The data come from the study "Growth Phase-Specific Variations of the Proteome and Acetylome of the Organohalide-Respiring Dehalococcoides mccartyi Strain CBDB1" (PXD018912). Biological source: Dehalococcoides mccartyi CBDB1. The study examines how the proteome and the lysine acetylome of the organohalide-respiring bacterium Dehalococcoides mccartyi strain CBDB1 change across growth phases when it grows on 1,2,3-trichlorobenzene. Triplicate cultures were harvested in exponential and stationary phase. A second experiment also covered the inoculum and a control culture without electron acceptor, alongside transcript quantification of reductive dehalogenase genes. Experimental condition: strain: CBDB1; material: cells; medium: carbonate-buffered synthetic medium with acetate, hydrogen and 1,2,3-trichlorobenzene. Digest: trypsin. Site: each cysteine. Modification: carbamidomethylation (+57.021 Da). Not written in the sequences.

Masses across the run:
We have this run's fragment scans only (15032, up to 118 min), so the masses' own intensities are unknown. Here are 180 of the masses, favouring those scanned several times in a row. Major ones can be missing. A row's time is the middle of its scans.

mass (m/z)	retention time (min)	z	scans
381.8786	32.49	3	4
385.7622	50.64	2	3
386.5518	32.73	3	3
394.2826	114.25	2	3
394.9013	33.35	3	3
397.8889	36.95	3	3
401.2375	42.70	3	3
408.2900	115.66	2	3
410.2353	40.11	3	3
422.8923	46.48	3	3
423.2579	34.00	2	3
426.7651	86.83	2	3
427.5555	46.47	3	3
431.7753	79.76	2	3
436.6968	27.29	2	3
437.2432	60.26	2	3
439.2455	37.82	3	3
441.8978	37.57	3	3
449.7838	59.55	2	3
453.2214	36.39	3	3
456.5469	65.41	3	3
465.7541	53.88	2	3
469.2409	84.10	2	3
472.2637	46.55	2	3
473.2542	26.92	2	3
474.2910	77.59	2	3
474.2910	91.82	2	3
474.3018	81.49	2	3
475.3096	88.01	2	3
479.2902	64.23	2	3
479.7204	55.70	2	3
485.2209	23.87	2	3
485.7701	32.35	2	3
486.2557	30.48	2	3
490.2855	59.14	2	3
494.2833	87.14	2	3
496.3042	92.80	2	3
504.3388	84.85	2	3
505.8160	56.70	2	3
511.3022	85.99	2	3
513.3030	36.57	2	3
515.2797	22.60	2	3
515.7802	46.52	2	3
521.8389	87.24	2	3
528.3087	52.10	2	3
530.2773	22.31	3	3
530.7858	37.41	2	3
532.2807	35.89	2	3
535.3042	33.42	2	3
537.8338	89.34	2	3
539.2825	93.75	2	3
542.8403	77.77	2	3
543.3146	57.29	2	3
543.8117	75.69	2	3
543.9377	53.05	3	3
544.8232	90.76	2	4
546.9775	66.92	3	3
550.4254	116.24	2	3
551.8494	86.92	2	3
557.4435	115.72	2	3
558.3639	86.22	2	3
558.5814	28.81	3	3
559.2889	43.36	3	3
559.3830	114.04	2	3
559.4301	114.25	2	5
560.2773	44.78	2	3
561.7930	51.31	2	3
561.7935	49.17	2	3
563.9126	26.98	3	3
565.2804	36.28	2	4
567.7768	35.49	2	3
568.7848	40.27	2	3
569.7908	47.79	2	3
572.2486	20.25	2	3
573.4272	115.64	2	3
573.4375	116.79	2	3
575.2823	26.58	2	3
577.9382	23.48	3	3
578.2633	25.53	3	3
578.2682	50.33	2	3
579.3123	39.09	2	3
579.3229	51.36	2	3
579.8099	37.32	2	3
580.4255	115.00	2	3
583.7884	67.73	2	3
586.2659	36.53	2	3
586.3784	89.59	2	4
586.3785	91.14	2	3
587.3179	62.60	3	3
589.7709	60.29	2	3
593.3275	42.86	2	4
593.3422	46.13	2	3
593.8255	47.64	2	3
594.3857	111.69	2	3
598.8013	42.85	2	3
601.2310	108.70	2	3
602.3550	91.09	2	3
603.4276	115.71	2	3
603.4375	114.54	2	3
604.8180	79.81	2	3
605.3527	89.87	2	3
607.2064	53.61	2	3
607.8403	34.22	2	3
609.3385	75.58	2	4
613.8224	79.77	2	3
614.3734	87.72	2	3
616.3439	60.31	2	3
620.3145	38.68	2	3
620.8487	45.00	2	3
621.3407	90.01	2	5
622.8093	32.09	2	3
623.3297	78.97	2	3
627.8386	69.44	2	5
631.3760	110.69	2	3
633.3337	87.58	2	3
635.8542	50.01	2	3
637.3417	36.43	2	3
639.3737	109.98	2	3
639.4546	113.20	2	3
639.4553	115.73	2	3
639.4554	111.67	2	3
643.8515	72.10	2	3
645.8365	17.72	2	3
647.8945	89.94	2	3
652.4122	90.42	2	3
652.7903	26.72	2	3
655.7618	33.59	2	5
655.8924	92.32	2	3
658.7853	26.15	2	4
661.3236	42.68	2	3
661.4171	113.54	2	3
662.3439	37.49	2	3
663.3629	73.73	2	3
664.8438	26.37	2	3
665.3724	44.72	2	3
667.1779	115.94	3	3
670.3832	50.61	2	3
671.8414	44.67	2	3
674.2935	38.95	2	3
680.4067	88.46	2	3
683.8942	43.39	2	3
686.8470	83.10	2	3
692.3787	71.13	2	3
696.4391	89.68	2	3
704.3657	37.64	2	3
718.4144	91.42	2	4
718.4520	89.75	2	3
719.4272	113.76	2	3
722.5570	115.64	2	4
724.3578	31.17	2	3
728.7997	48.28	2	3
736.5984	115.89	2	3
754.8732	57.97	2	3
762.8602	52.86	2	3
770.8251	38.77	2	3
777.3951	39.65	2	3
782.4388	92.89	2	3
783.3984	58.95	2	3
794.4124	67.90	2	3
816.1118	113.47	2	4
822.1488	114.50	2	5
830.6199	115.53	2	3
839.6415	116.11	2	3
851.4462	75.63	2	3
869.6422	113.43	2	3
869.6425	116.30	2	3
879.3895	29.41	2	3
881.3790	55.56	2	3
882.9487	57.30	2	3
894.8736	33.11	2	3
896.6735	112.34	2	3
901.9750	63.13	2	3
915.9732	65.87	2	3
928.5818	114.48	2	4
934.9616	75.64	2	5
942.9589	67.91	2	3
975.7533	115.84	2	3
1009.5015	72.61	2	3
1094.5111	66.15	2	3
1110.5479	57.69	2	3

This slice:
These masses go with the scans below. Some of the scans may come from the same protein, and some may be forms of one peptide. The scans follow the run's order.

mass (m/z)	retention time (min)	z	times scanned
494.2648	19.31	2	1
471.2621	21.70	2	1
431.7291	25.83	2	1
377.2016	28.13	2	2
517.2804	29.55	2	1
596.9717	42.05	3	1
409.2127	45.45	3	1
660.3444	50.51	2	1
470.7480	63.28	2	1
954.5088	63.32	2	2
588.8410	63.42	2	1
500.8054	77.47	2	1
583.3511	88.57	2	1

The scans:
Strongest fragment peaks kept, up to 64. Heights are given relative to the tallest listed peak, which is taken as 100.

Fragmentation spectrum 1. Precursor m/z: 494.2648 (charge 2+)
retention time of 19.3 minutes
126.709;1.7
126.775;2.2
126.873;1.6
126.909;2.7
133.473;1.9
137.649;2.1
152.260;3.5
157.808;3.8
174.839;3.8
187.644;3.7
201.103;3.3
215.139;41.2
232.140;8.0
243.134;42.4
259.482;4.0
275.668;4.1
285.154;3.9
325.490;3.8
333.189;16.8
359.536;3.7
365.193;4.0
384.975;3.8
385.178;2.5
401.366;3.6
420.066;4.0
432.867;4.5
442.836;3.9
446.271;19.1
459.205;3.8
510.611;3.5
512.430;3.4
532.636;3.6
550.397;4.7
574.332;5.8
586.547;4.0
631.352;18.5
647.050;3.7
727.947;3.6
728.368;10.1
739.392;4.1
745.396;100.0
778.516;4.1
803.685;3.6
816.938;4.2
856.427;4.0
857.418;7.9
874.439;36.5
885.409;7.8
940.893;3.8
Assignment: IENGQITGR - 99%
Protein: PmbA (cbdbA494, A0A916KM23)
Peak identities: 215.139 -> a2; 232.140 -> y2; 243.134 -> b2; 333.189 -> y3; 446.271 -> y4; 574.332 -> y5; 631.352 -> y6; 728.368 -> y7-17; 745.396 -> y7; 856.427 -> y8-18; 857.418 -> y8-17; 874.439 -> y8

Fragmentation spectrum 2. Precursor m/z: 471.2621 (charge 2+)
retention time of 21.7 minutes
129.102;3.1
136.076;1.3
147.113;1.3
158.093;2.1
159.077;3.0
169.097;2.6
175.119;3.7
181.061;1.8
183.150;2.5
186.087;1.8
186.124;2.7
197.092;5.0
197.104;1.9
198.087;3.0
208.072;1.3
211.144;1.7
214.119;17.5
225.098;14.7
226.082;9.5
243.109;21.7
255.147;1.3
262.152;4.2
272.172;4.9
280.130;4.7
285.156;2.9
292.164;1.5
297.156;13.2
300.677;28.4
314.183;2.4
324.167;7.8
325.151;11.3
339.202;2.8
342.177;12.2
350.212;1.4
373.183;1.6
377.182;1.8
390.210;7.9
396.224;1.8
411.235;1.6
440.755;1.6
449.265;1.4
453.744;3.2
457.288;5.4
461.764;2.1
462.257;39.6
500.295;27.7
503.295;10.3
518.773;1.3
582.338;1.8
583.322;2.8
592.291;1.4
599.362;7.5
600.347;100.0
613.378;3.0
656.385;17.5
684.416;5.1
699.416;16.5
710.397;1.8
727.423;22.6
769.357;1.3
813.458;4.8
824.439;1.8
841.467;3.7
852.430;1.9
Assignment: QNVPLQSR - 99%
Protein: PmbA (cbdbA494, A0A916KM23)
Peak identities: 158.093 -> y1-17; 175.119 -> y1; 183.150 -> int(PL-28); 186.124 -> int(NV-28); 211.144 -> int(PL); 214.119 -> int(NV); 225.098 -> b2-18; 226.082 -> b2-17; 243.109 -> b2; 262.152 -> y2; 292.164 -> y5-17^2; 300.677 -> y5^2; 314.183 -> a3; 324.167 -> b3-18; 325.151 -> b3-17; 339.202 -> int(PLQ); 342.177 -> b3; 350.212 -> y6^2; 373.183 -> y3-17; 390.210 -> y3; 462.257 -> parent-18^2; 503.295 -> y4; 582.338 -> y5-18; 583.322 -> y5-17; 600.347 -> y5; 699.416 -> y6; 813.458 -> y7

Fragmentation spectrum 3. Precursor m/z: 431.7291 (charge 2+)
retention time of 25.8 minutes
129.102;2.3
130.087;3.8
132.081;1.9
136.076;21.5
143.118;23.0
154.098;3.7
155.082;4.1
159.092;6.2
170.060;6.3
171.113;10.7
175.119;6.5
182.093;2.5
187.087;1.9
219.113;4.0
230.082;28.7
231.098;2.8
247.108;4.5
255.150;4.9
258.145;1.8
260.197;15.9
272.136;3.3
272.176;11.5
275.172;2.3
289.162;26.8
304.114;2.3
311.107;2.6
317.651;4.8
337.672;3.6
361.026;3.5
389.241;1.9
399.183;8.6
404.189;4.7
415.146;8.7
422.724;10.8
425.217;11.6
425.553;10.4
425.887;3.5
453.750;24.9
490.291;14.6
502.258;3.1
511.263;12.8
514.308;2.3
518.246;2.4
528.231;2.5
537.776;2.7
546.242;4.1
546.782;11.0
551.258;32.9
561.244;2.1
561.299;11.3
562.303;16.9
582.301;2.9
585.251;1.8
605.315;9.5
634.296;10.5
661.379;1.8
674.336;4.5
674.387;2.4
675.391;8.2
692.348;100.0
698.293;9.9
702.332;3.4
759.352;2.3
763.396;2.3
Assignment: GLSDTEIK - 99%
Protein: Large ribosomal subunit protein uL29 (rpmC, Q3ZZL6)
Peak identities: 129.102 -> y1-18; 130.087 -> y1-17; 143.118 -> a2; 171.113 -> b2; 258.145 -> b3; 260.197 -> y2; 304.114 -> int(SDT); 337.672 -> y6-18^2; 389.241 -> y3; 422.724 -> parent-18^2; 490.291 -> y4; 585.251 -> b6-18; 605.315 -> y5; 674.336 -> y6-18; 692.348 -> y6

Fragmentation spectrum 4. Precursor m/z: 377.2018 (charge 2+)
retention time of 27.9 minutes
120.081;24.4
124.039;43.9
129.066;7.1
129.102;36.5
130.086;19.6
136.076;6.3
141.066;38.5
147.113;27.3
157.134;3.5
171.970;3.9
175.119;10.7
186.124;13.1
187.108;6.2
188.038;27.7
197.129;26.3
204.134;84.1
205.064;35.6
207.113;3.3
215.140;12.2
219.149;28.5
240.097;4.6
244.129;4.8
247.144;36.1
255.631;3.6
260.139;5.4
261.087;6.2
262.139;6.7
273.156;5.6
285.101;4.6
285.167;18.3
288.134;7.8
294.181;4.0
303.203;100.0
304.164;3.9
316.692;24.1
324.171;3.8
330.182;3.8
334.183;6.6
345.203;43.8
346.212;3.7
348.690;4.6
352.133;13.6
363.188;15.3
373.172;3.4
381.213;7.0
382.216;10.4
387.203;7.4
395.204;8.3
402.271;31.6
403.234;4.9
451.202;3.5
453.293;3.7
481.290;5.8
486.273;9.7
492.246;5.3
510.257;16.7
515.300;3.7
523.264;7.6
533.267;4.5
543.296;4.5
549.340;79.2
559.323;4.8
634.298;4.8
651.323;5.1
Assignment: GM(+15.99)FVVGK - 99%
Protein: Acyl-CoA synthetase (AMP-forming) / AMP-acid ligase (cbdbA894, A0A916KMG7)
Peak identities: 120.081 -> immonium F; 129.102 -> y1-18; 130.086 -> y1-17; 141.066 -> b2-64; 147.113 -> y1; 186.124 -> y2-18; 187.108 -> y2-17; 204.134 -> y2; 205.064 -> b2; 219.149 -> int(FV-28); 247.144 -> int(FV); 288.134 -> b3-64; 303.203 -> y3; 316.692 -> y6-64^2; 345.203 -> parent-64^2; 346.212 -> int(FVV); 348.690 -> y6^2; 352.133 -> b3; 387.203 -> b4-64; 402.271 -> y4; 403.234 -> int(FVVG); 451.202 -> b4; 486.273 -> b5-64; 543.296 -> b6-64; 549.340 -> y5

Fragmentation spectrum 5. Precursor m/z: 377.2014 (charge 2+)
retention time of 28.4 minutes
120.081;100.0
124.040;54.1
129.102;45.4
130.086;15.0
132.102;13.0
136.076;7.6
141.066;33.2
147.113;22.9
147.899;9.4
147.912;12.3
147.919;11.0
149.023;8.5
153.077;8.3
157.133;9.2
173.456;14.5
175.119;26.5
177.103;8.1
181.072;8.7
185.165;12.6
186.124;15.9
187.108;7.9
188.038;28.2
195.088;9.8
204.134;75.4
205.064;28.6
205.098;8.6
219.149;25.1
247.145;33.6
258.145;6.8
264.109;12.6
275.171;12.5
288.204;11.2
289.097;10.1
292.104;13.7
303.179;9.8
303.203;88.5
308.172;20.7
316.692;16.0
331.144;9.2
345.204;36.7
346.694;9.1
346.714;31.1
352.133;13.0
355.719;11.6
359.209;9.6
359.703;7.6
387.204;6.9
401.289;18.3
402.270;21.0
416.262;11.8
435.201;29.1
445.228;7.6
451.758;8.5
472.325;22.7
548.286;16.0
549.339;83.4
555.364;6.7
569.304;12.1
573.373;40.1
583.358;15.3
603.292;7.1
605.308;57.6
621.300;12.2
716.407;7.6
Same precursor as scan 4. The peaks in common include scan 4's b2, b3, y1, y2, y3, y4 and y5.
Assignment: GM(+15.99)FVVGK - 99%
Protein: Acyl-CoA synthetase (AMP-forming) / AMP-acid ligase (cbdbA894, A0A916KMG7)
Peak identities: 120.081 -> immonium F; 129.102 -> y1-18; 130.086 -> y1-17; 141.066 -> b2-64; 147.113 -> y1; 186.124 -> y2-18; 187.108 -> y2-17; 204.134 -> y2; 205.064 -> b2; 275.171 -> y5^2; 303.203 -> y3; 345.204 -> parent-64^2; 352.133 -> b3; 387.204 -> b4-64; 402.270 -> y4; 549.339 -> y5

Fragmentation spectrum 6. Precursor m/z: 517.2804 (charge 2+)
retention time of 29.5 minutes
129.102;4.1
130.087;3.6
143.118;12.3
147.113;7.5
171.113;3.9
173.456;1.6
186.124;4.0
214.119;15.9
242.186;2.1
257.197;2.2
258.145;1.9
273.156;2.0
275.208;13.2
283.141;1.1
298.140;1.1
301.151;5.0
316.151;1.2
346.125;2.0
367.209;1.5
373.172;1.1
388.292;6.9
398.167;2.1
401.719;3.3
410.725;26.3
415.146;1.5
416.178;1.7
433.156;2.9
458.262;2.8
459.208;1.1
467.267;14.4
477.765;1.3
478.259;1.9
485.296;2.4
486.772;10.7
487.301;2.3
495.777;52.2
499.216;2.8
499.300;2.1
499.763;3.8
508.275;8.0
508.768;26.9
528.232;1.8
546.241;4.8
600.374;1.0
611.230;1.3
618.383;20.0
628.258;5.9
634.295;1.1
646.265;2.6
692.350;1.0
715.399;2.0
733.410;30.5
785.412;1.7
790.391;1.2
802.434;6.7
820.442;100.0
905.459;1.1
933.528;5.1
Assignment: (+43.01)-GLSDTEIKK - 85% or anything else - 15%
Protein: Large ribosomal subunit protein uL29 (rpmC, Q3ZZL6)
Peak identities: 129.102 -> y1-18; 130.087 -> y1-17; 147.113 -> y1; 186.124 -> a2; 214.119 -> b2; 242.186 -> int(IK); 257.197 -> y2-18; 273.156 -> a3; 275.208 -> y2; 283.141 -> b3-18; 298.140 -> int(LSD-18); 301.151 -> b3; 316.151 -> int(LSD); 346.125 -> int(DTE); 367.209 -> y6^2; 388.292 -> y3; 398.167 -> b4-18; 401.719 -> y7-18^2; 410.725 -> y7^2; 416.178 -> b4; 433.156 -> int(SDTE); 458.262 -> y8-18^2; 459.208 -> int(DTEI); 467.267 -> y8^2; 499.216 -> b5-18; 508.275 -> parent-18^2; 508.768 -> parent-17^2; 600.374 -> y5-18; 618.383 -> y5; 628.258 -> b6-18; 646.265 -> b6; 715.399 -> y6-18; 733.410 -> y6; 802.434 -> y7-18; 820.442 -> y7; 933.528 -> y8

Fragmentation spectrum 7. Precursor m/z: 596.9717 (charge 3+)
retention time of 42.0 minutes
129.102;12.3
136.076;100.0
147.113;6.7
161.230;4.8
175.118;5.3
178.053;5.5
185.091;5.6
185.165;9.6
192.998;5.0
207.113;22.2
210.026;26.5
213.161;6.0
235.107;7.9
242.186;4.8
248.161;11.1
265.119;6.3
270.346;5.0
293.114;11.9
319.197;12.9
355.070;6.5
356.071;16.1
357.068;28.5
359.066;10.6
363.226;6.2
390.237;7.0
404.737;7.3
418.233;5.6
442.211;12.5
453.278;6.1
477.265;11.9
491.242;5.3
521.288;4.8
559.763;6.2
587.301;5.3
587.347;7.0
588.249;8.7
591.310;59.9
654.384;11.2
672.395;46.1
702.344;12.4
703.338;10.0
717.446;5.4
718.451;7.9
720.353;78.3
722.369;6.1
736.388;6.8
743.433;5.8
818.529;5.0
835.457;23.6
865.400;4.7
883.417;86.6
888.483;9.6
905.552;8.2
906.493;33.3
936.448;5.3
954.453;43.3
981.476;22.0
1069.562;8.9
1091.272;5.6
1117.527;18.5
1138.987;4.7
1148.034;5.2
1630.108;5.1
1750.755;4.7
Assignment: LKETTVYAYENSAATK - 99%
Protein: Acyl-CoA synthetase (AMP-forming) / AMP-acid ligase (cbdbA894, A0A916KMG7)
Peak identities: 129.102 -> y1-18; 136.076 -> immonium Y; 147.113 -> y1; 207.113 -> int(YA-28); 235.107 -> int(YA); 242.186 -> b2; 248.161 -> y2; 265.119 -> int(YE-28); 293.114 -> int(YE); 319.197 -> y3; 390.237 -> y4; 418.233 -> b7^2; 442.211 -> y8^2; 477.265 -> y5; 591.310 -> y6; 654.384 -> b6-18; 672.395 -> b6; 702.344 -> y7-18; 720.353 -> y7; 835.457 -> b7; 865.400 -> y8-18; 883.417 -> y8; 888.483 -> b8-18; 906.493 -> b8; 936.448 -> y9-18; 954.453 -> y9; 1069.562 -> b9; 1117.527 -> y10

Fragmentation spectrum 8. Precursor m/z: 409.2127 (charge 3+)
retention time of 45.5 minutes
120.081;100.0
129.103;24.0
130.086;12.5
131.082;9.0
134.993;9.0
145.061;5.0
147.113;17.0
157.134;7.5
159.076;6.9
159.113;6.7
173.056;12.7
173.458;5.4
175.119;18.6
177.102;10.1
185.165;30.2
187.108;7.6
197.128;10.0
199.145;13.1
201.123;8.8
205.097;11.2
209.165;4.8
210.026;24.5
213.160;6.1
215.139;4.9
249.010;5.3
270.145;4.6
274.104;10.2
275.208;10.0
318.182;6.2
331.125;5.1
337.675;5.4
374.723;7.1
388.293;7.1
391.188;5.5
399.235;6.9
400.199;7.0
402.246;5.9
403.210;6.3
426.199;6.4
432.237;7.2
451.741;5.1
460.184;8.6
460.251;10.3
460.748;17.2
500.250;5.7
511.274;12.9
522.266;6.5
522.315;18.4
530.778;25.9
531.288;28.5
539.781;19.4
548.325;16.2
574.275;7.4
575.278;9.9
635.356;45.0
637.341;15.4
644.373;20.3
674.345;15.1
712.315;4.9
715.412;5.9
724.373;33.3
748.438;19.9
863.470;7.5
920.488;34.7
Assignment: FGTGDLSCLKK - 99%
Protein: Acyl-CoA synthetase (AMP-forming) / AMP-acid ligase (cbdbA894, A0A916KMG7)
Peak identities: 120.081 -> immonium F; 129.103 -> y1-18; 130.086 -> y1-17; 131.082 -> int(GT-28); 145.061 -> int(GD-28); 147.113 -> y1; 159.076 -> int(GT); 173.056 -> int(GD); 177.102 -> a2; 201.123 -> int(LS); 205.097 -> b2; 274.104 -> int(TGD); 275.208 -> y2; 318.182 -> y5^2; 331.125 -> int(GTGD); 374.723 -> y6^2; 388.293 -> y3; 403.210 -> parent-18^3; 432.237 -> y7^2; 451.741 -> y8-18^2; 460.184 -> b5-18; 460.748 -> y8^2; 511.274 -> y9^2; 530.778 -> y10-18^2; 539.781 -> y10^2; 548.325 -> y4; 635.356 -> y5; 748.438 -> y6; 863.470 -> y7; 920.488 -> y8

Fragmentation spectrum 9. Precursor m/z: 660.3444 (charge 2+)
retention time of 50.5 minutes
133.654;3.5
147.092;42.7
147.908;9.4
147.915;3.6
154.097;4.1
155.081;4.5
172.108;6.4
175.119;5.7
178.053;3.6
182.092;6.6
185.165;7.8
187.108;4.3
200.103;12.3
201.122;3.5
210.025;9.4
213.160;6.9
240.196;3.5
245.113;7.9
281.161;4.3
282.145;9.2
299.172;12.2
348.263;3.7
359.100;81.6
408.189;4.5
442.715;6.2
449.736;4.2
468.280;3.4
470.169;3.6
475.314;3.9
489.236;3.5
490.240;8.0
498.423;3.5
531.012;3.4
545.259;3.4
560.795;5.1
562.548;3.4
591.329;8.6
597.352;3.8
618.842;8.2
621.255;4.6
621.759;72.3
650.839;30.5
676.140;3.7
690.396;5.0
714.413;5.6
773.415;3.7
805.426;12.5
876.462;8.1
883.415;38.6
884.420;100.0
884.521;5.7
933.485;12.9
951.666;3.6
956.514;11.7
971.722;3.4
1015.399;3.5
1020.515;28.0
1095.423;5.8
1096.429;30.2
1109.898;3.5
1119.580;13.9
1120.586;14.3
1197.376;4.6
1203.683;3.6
Assignment: QAVSGADVVM(+15.99)GLR with an M+1 precursor - 99%
Protein: Aspartate carbamoyltransferase catalytic subunit (pyrB, Q3ZY97)
Peak identities: 172.108 -> a2; 175.119 -> y1; 182.092 -> b2-18; 200.103 -> b2; 281.161 -> b3-18; 282.145 -> b3-17; 299.172 -> b3; 591.329 -> y5; 650.839 -> parent-18^2; 690.396 -> y6; 805.426 -> y7; 876.462 -> y8; 933.485 -> y9; 956.514 -> y10-64; 1020.515 -> y10; 1119.580 -> y11; 1120.586 -> y11 13C

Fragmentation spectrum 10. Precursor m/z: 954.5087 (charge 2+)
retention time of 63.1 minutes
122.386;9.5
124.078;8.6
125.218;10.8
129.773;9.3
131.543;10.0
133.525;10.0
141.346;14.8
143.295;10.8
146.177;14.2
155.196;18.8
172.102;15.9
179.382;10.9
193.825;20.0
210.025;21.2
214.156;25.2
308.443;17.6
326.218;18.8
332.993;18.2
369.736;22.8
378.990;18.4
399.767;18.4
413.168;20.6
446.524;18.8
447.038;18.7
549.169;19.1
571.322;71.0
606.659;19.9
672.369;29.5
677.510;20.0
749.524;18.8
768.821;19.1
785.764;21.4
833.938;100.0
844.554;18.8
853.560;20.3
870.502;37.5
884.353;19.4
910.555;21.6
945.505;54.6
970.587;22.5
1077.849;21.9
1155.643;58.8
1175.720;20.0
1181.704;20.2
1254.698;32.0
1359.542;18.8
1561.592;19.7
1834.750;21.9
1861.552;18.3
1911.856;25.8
Assignment: QLPEGEVGEVVVTPVNNK - 90%
Protein: Acyl-CoA synthetase (AMP-forming) / AMP-acid ligase (cbdbA894, A0A916KMG7)
Peak identities: 214.156 -> a2; 413.168 -> int(PEGE); 571.322 -> y5; 672.369 -> y6; 833.938 -> y16^2; 870.502 -> y8; 945.505 -> parent-18^2; 1155.643 -> y11; 1254.698 -> y12

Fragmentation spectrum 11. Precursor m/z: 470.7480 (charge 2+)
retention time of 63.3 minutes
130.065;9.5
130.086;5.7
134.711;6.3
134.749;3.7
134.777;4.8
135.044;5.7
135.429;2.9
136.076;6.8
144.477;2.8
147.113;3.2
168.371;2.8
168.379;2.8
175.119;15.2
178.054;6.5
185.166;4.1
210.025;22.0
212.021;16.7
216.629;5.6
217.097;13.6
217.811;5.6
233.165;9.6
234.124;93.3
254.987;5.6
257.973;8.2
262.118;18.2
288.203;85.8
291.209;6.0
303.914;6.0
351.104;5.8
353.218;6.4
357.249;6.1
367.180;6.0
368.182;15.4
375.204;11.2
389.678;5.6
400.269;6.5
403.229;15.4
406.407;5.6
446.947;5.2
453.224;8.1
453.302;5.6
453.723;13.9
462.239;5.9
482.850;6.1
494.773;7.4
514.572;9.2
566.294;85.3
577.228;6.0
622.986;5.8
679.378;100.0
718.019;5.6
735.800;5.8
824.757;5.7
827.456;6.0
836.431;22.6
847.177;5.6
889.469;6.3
Assignment: NFIYDLR - 99%
Protein: PmbA (cbdbA494, A0A916KM23)
Peak identities: 136.076 -> immonium Y; 175.119 -> y1; 234.124 -> a2; 262.118 -> b2; 288.203 -> y2; 375.204 -> b3; 403.229 -> y3; 462.239 -> parent-17^2; 566.294 -> y4; 679.378 -> y5

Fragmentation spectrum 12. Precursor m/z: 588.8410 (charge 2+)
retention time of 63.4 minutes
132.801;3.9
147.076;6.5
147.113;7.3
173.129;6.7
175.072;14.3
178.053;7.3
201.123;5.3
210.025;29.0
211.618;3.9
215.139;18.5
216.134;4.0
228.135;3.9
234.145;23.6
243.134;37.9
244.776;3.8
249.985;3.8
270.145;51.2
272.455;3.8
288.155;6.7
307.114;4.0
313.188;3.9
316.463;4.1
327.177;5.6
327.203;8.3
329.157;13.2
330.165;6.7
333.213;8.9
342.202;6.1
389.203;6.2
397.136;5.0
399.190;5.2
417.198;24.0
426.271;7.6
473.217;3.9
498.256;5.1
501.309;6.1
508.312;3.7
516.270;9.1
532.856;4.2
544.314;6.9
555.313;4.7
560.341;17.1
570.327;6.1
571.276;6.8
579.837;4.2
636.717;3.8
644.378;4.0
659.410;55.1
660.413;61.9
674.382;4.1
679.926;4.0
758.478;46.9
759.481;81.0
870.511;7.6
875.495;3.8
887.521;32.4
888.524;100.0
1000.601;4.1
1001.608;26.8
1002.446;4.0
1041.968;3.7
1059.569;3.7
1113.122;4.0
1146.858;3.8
Assignment: SSLEVVNLVSK with an M+2 precursor - 99%
Protein: PmbA (cbdbA494, A0A916KM23)
Peak identities: 147.076 -> a2; 147.113 -> y1; 175.072 -> b2; 216.134 -> y2-18; 234.145 -> y2; 270.145 -> b3-18; 288.155 -> b3; 313.188 -> int(VVN); 327.203 -> int(VNL); 330.165 -> int(SLE); 333.213 -> y3; 342.202 -> int(LEV); 389.203 -> a4; 399.190 -> b4-18; 417.198 -> b4; 426.271 -> int(VVNL); 498.256 -> b5-18; 516.270 -> b5; 560.341 -> y5; 659.410 -> y6; 660.413 -> y6 13C; 758.478 -> y7; 759.481 -> y7 13C; 887.521 -> y8; 888.524 -> y8 13C; 1000.601 -> y9; 1001.608 -> y9 13C

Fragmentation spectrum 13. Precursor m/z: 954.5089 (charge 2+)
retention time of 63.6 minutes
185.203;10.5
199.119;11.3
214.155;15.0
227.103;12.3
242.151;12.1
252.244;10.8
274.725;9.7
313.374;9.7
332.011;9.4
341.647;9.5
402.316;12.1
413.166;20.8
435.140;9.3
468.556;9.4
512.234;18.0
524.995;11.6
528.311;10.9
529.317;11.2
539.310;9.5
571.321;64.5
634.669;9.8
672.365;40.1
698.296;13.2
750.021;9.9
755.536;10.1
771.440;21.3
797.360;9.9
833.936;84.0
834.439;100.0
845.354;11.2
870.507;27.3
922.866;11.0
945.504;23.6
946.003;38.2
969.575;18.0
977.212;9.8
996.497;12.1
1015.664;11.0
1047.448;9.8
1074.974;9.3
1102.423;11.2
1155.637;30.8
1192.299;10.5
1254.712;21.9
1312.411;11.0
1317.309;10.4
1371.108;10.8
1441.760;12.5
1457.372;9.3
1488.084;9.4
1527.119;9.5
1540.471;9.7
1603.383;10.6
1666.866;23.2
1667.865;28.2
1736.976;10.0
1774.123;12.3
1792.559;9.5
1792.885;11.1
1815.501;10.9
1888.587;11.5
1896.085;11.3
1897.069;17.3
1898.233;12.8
The same precursor as scan 10. Recurring here: that scan's y5, y6, y8, y11, y12 and y16^2.
Assignment: QLPEGEVGEVVVTPVNNK - 85% or anything else - 15%
Protein: Acyl-CoA synthetase (AMP-forming) / AMP-acid ligase (cbdbA894, A0A916KMG7)
Peak identities: 214.155 -> a2; 242.151 -> b2; 413.166 -> int(PEGE); 512.234 -> int(PEGEV); 571.321 -> y5; 672.365 -> y6; 771.440 -> y7; 833.936 -> y16^2; 834.439 -> y16^2 13C; 870.507 -> y8; 945.504 -> parent-18^2; 946.003 -> parent-17^2; 969.575 -> y9; 1155.637 -> y11; 1254.712 -> y12; 1666.866 -> y16; 1667.865 -> y16 13C

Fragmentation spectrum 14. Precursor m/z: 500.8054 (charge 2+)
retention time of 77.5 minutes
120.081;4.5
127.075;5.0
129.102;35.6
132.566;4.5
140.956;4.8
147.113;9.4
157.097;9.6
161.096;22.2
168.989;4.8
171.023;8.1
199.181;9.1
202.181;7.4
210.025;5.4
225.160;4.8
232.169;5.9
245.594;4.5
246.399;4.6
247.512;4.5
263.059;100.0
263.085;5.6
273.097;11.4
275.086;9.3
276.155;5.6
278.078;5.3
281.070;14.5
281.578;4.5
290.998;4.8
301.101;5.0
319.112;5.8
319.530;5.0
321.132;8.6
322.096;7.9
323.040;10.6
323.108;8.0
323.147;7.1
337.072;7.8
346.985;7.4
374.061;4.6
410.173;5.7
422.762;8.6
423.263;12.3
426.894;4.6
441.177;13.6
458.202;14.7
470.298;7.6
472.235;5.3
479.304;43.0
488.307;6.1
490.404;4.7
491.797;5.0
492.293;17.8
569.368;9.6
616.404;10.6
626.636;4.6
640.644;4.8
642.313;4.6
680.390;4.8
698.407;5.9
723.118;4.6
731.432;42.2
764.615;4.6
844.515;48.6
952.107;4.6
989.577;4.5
Assignment: unknown

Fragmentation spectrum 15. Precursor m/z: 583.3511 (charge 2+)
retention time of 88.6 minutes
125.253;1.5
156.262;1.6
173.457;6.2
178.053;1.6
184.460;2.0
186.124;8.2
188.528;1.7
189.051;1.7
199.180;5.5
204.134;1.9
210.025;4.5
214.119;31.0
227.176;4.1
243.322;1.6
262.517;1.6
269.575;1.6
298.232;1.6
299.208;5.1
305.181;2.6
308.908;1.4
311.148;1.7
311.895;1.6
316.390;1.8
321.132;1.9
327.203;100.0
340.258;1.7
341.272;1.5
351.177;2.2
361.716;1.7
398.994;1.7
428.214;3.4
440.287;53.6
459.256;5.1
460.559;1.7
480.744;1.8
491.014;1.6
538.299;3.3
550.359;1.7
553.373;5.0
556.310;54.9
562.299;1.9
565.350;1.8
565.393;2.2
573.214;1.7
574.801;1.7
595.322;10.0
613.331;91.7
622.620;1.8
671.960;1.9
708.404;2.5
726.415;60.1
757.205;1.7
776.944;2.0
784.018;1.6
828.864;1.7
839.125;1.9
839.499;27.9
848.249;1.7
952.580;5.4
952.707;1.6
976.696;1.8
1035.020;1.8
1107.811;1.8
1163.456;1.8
Assignment: none found

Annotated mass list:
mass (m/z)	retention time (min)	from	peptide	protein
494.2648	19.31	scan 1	IENGQITGR	cbdbA494
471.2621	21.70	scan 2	QNVPLQSR	cbdbA494
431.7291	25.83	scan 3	GLSDTEIK	rpmC
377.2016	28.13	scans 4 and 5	GM(+15.99)FVVGK	cbdbA894
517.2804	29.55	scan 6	(+43.01)-GLSDTEIKK	rpmC
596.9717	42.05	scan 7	LKETTVYAYENSAATK	cbdbA894
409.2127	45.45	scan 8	FGTGDLSCLKK	cbdbA894
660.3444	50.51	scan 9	QAVSGADVVM(+15.99)GLR with an M+1 precursor	pyrB
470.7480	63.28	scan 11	NFIYDLR	cbdbA494
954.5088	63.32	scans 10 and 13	QLPEGEVGEVVVTPVNNK	cbdbA894
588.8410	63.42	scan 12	SSLEVVNLVSK with an M+2 precursor	cbdbA494
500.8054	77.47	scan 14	not assigned	-
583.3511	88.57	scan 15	not assigned	-

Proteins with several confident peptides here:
- Scans 1, 2, 11 and 12: 4 peptides of PmbA (cbdbA494, A0A916KM23). These scans cover residues 189-199, 206-213, 298-304 and 379-387 of its 433 residues.
- Scans 3 and 6: 2 peptides of Large ribosomal subunit protein uL29 (rpmC, Q3ZZL6). These scans cover residues 8-16 of its 65 residues.
- Scans 4, 5, 7, 8, 10 and 13: 4 peptides of Acyl-CoA synthetase (AMP-forming) / AMP-acid ligase (cbdbA894, A0A916KMG7). These scans cover residues 30-45, 277-294, 301-311 and 338-344 of its 429 residues.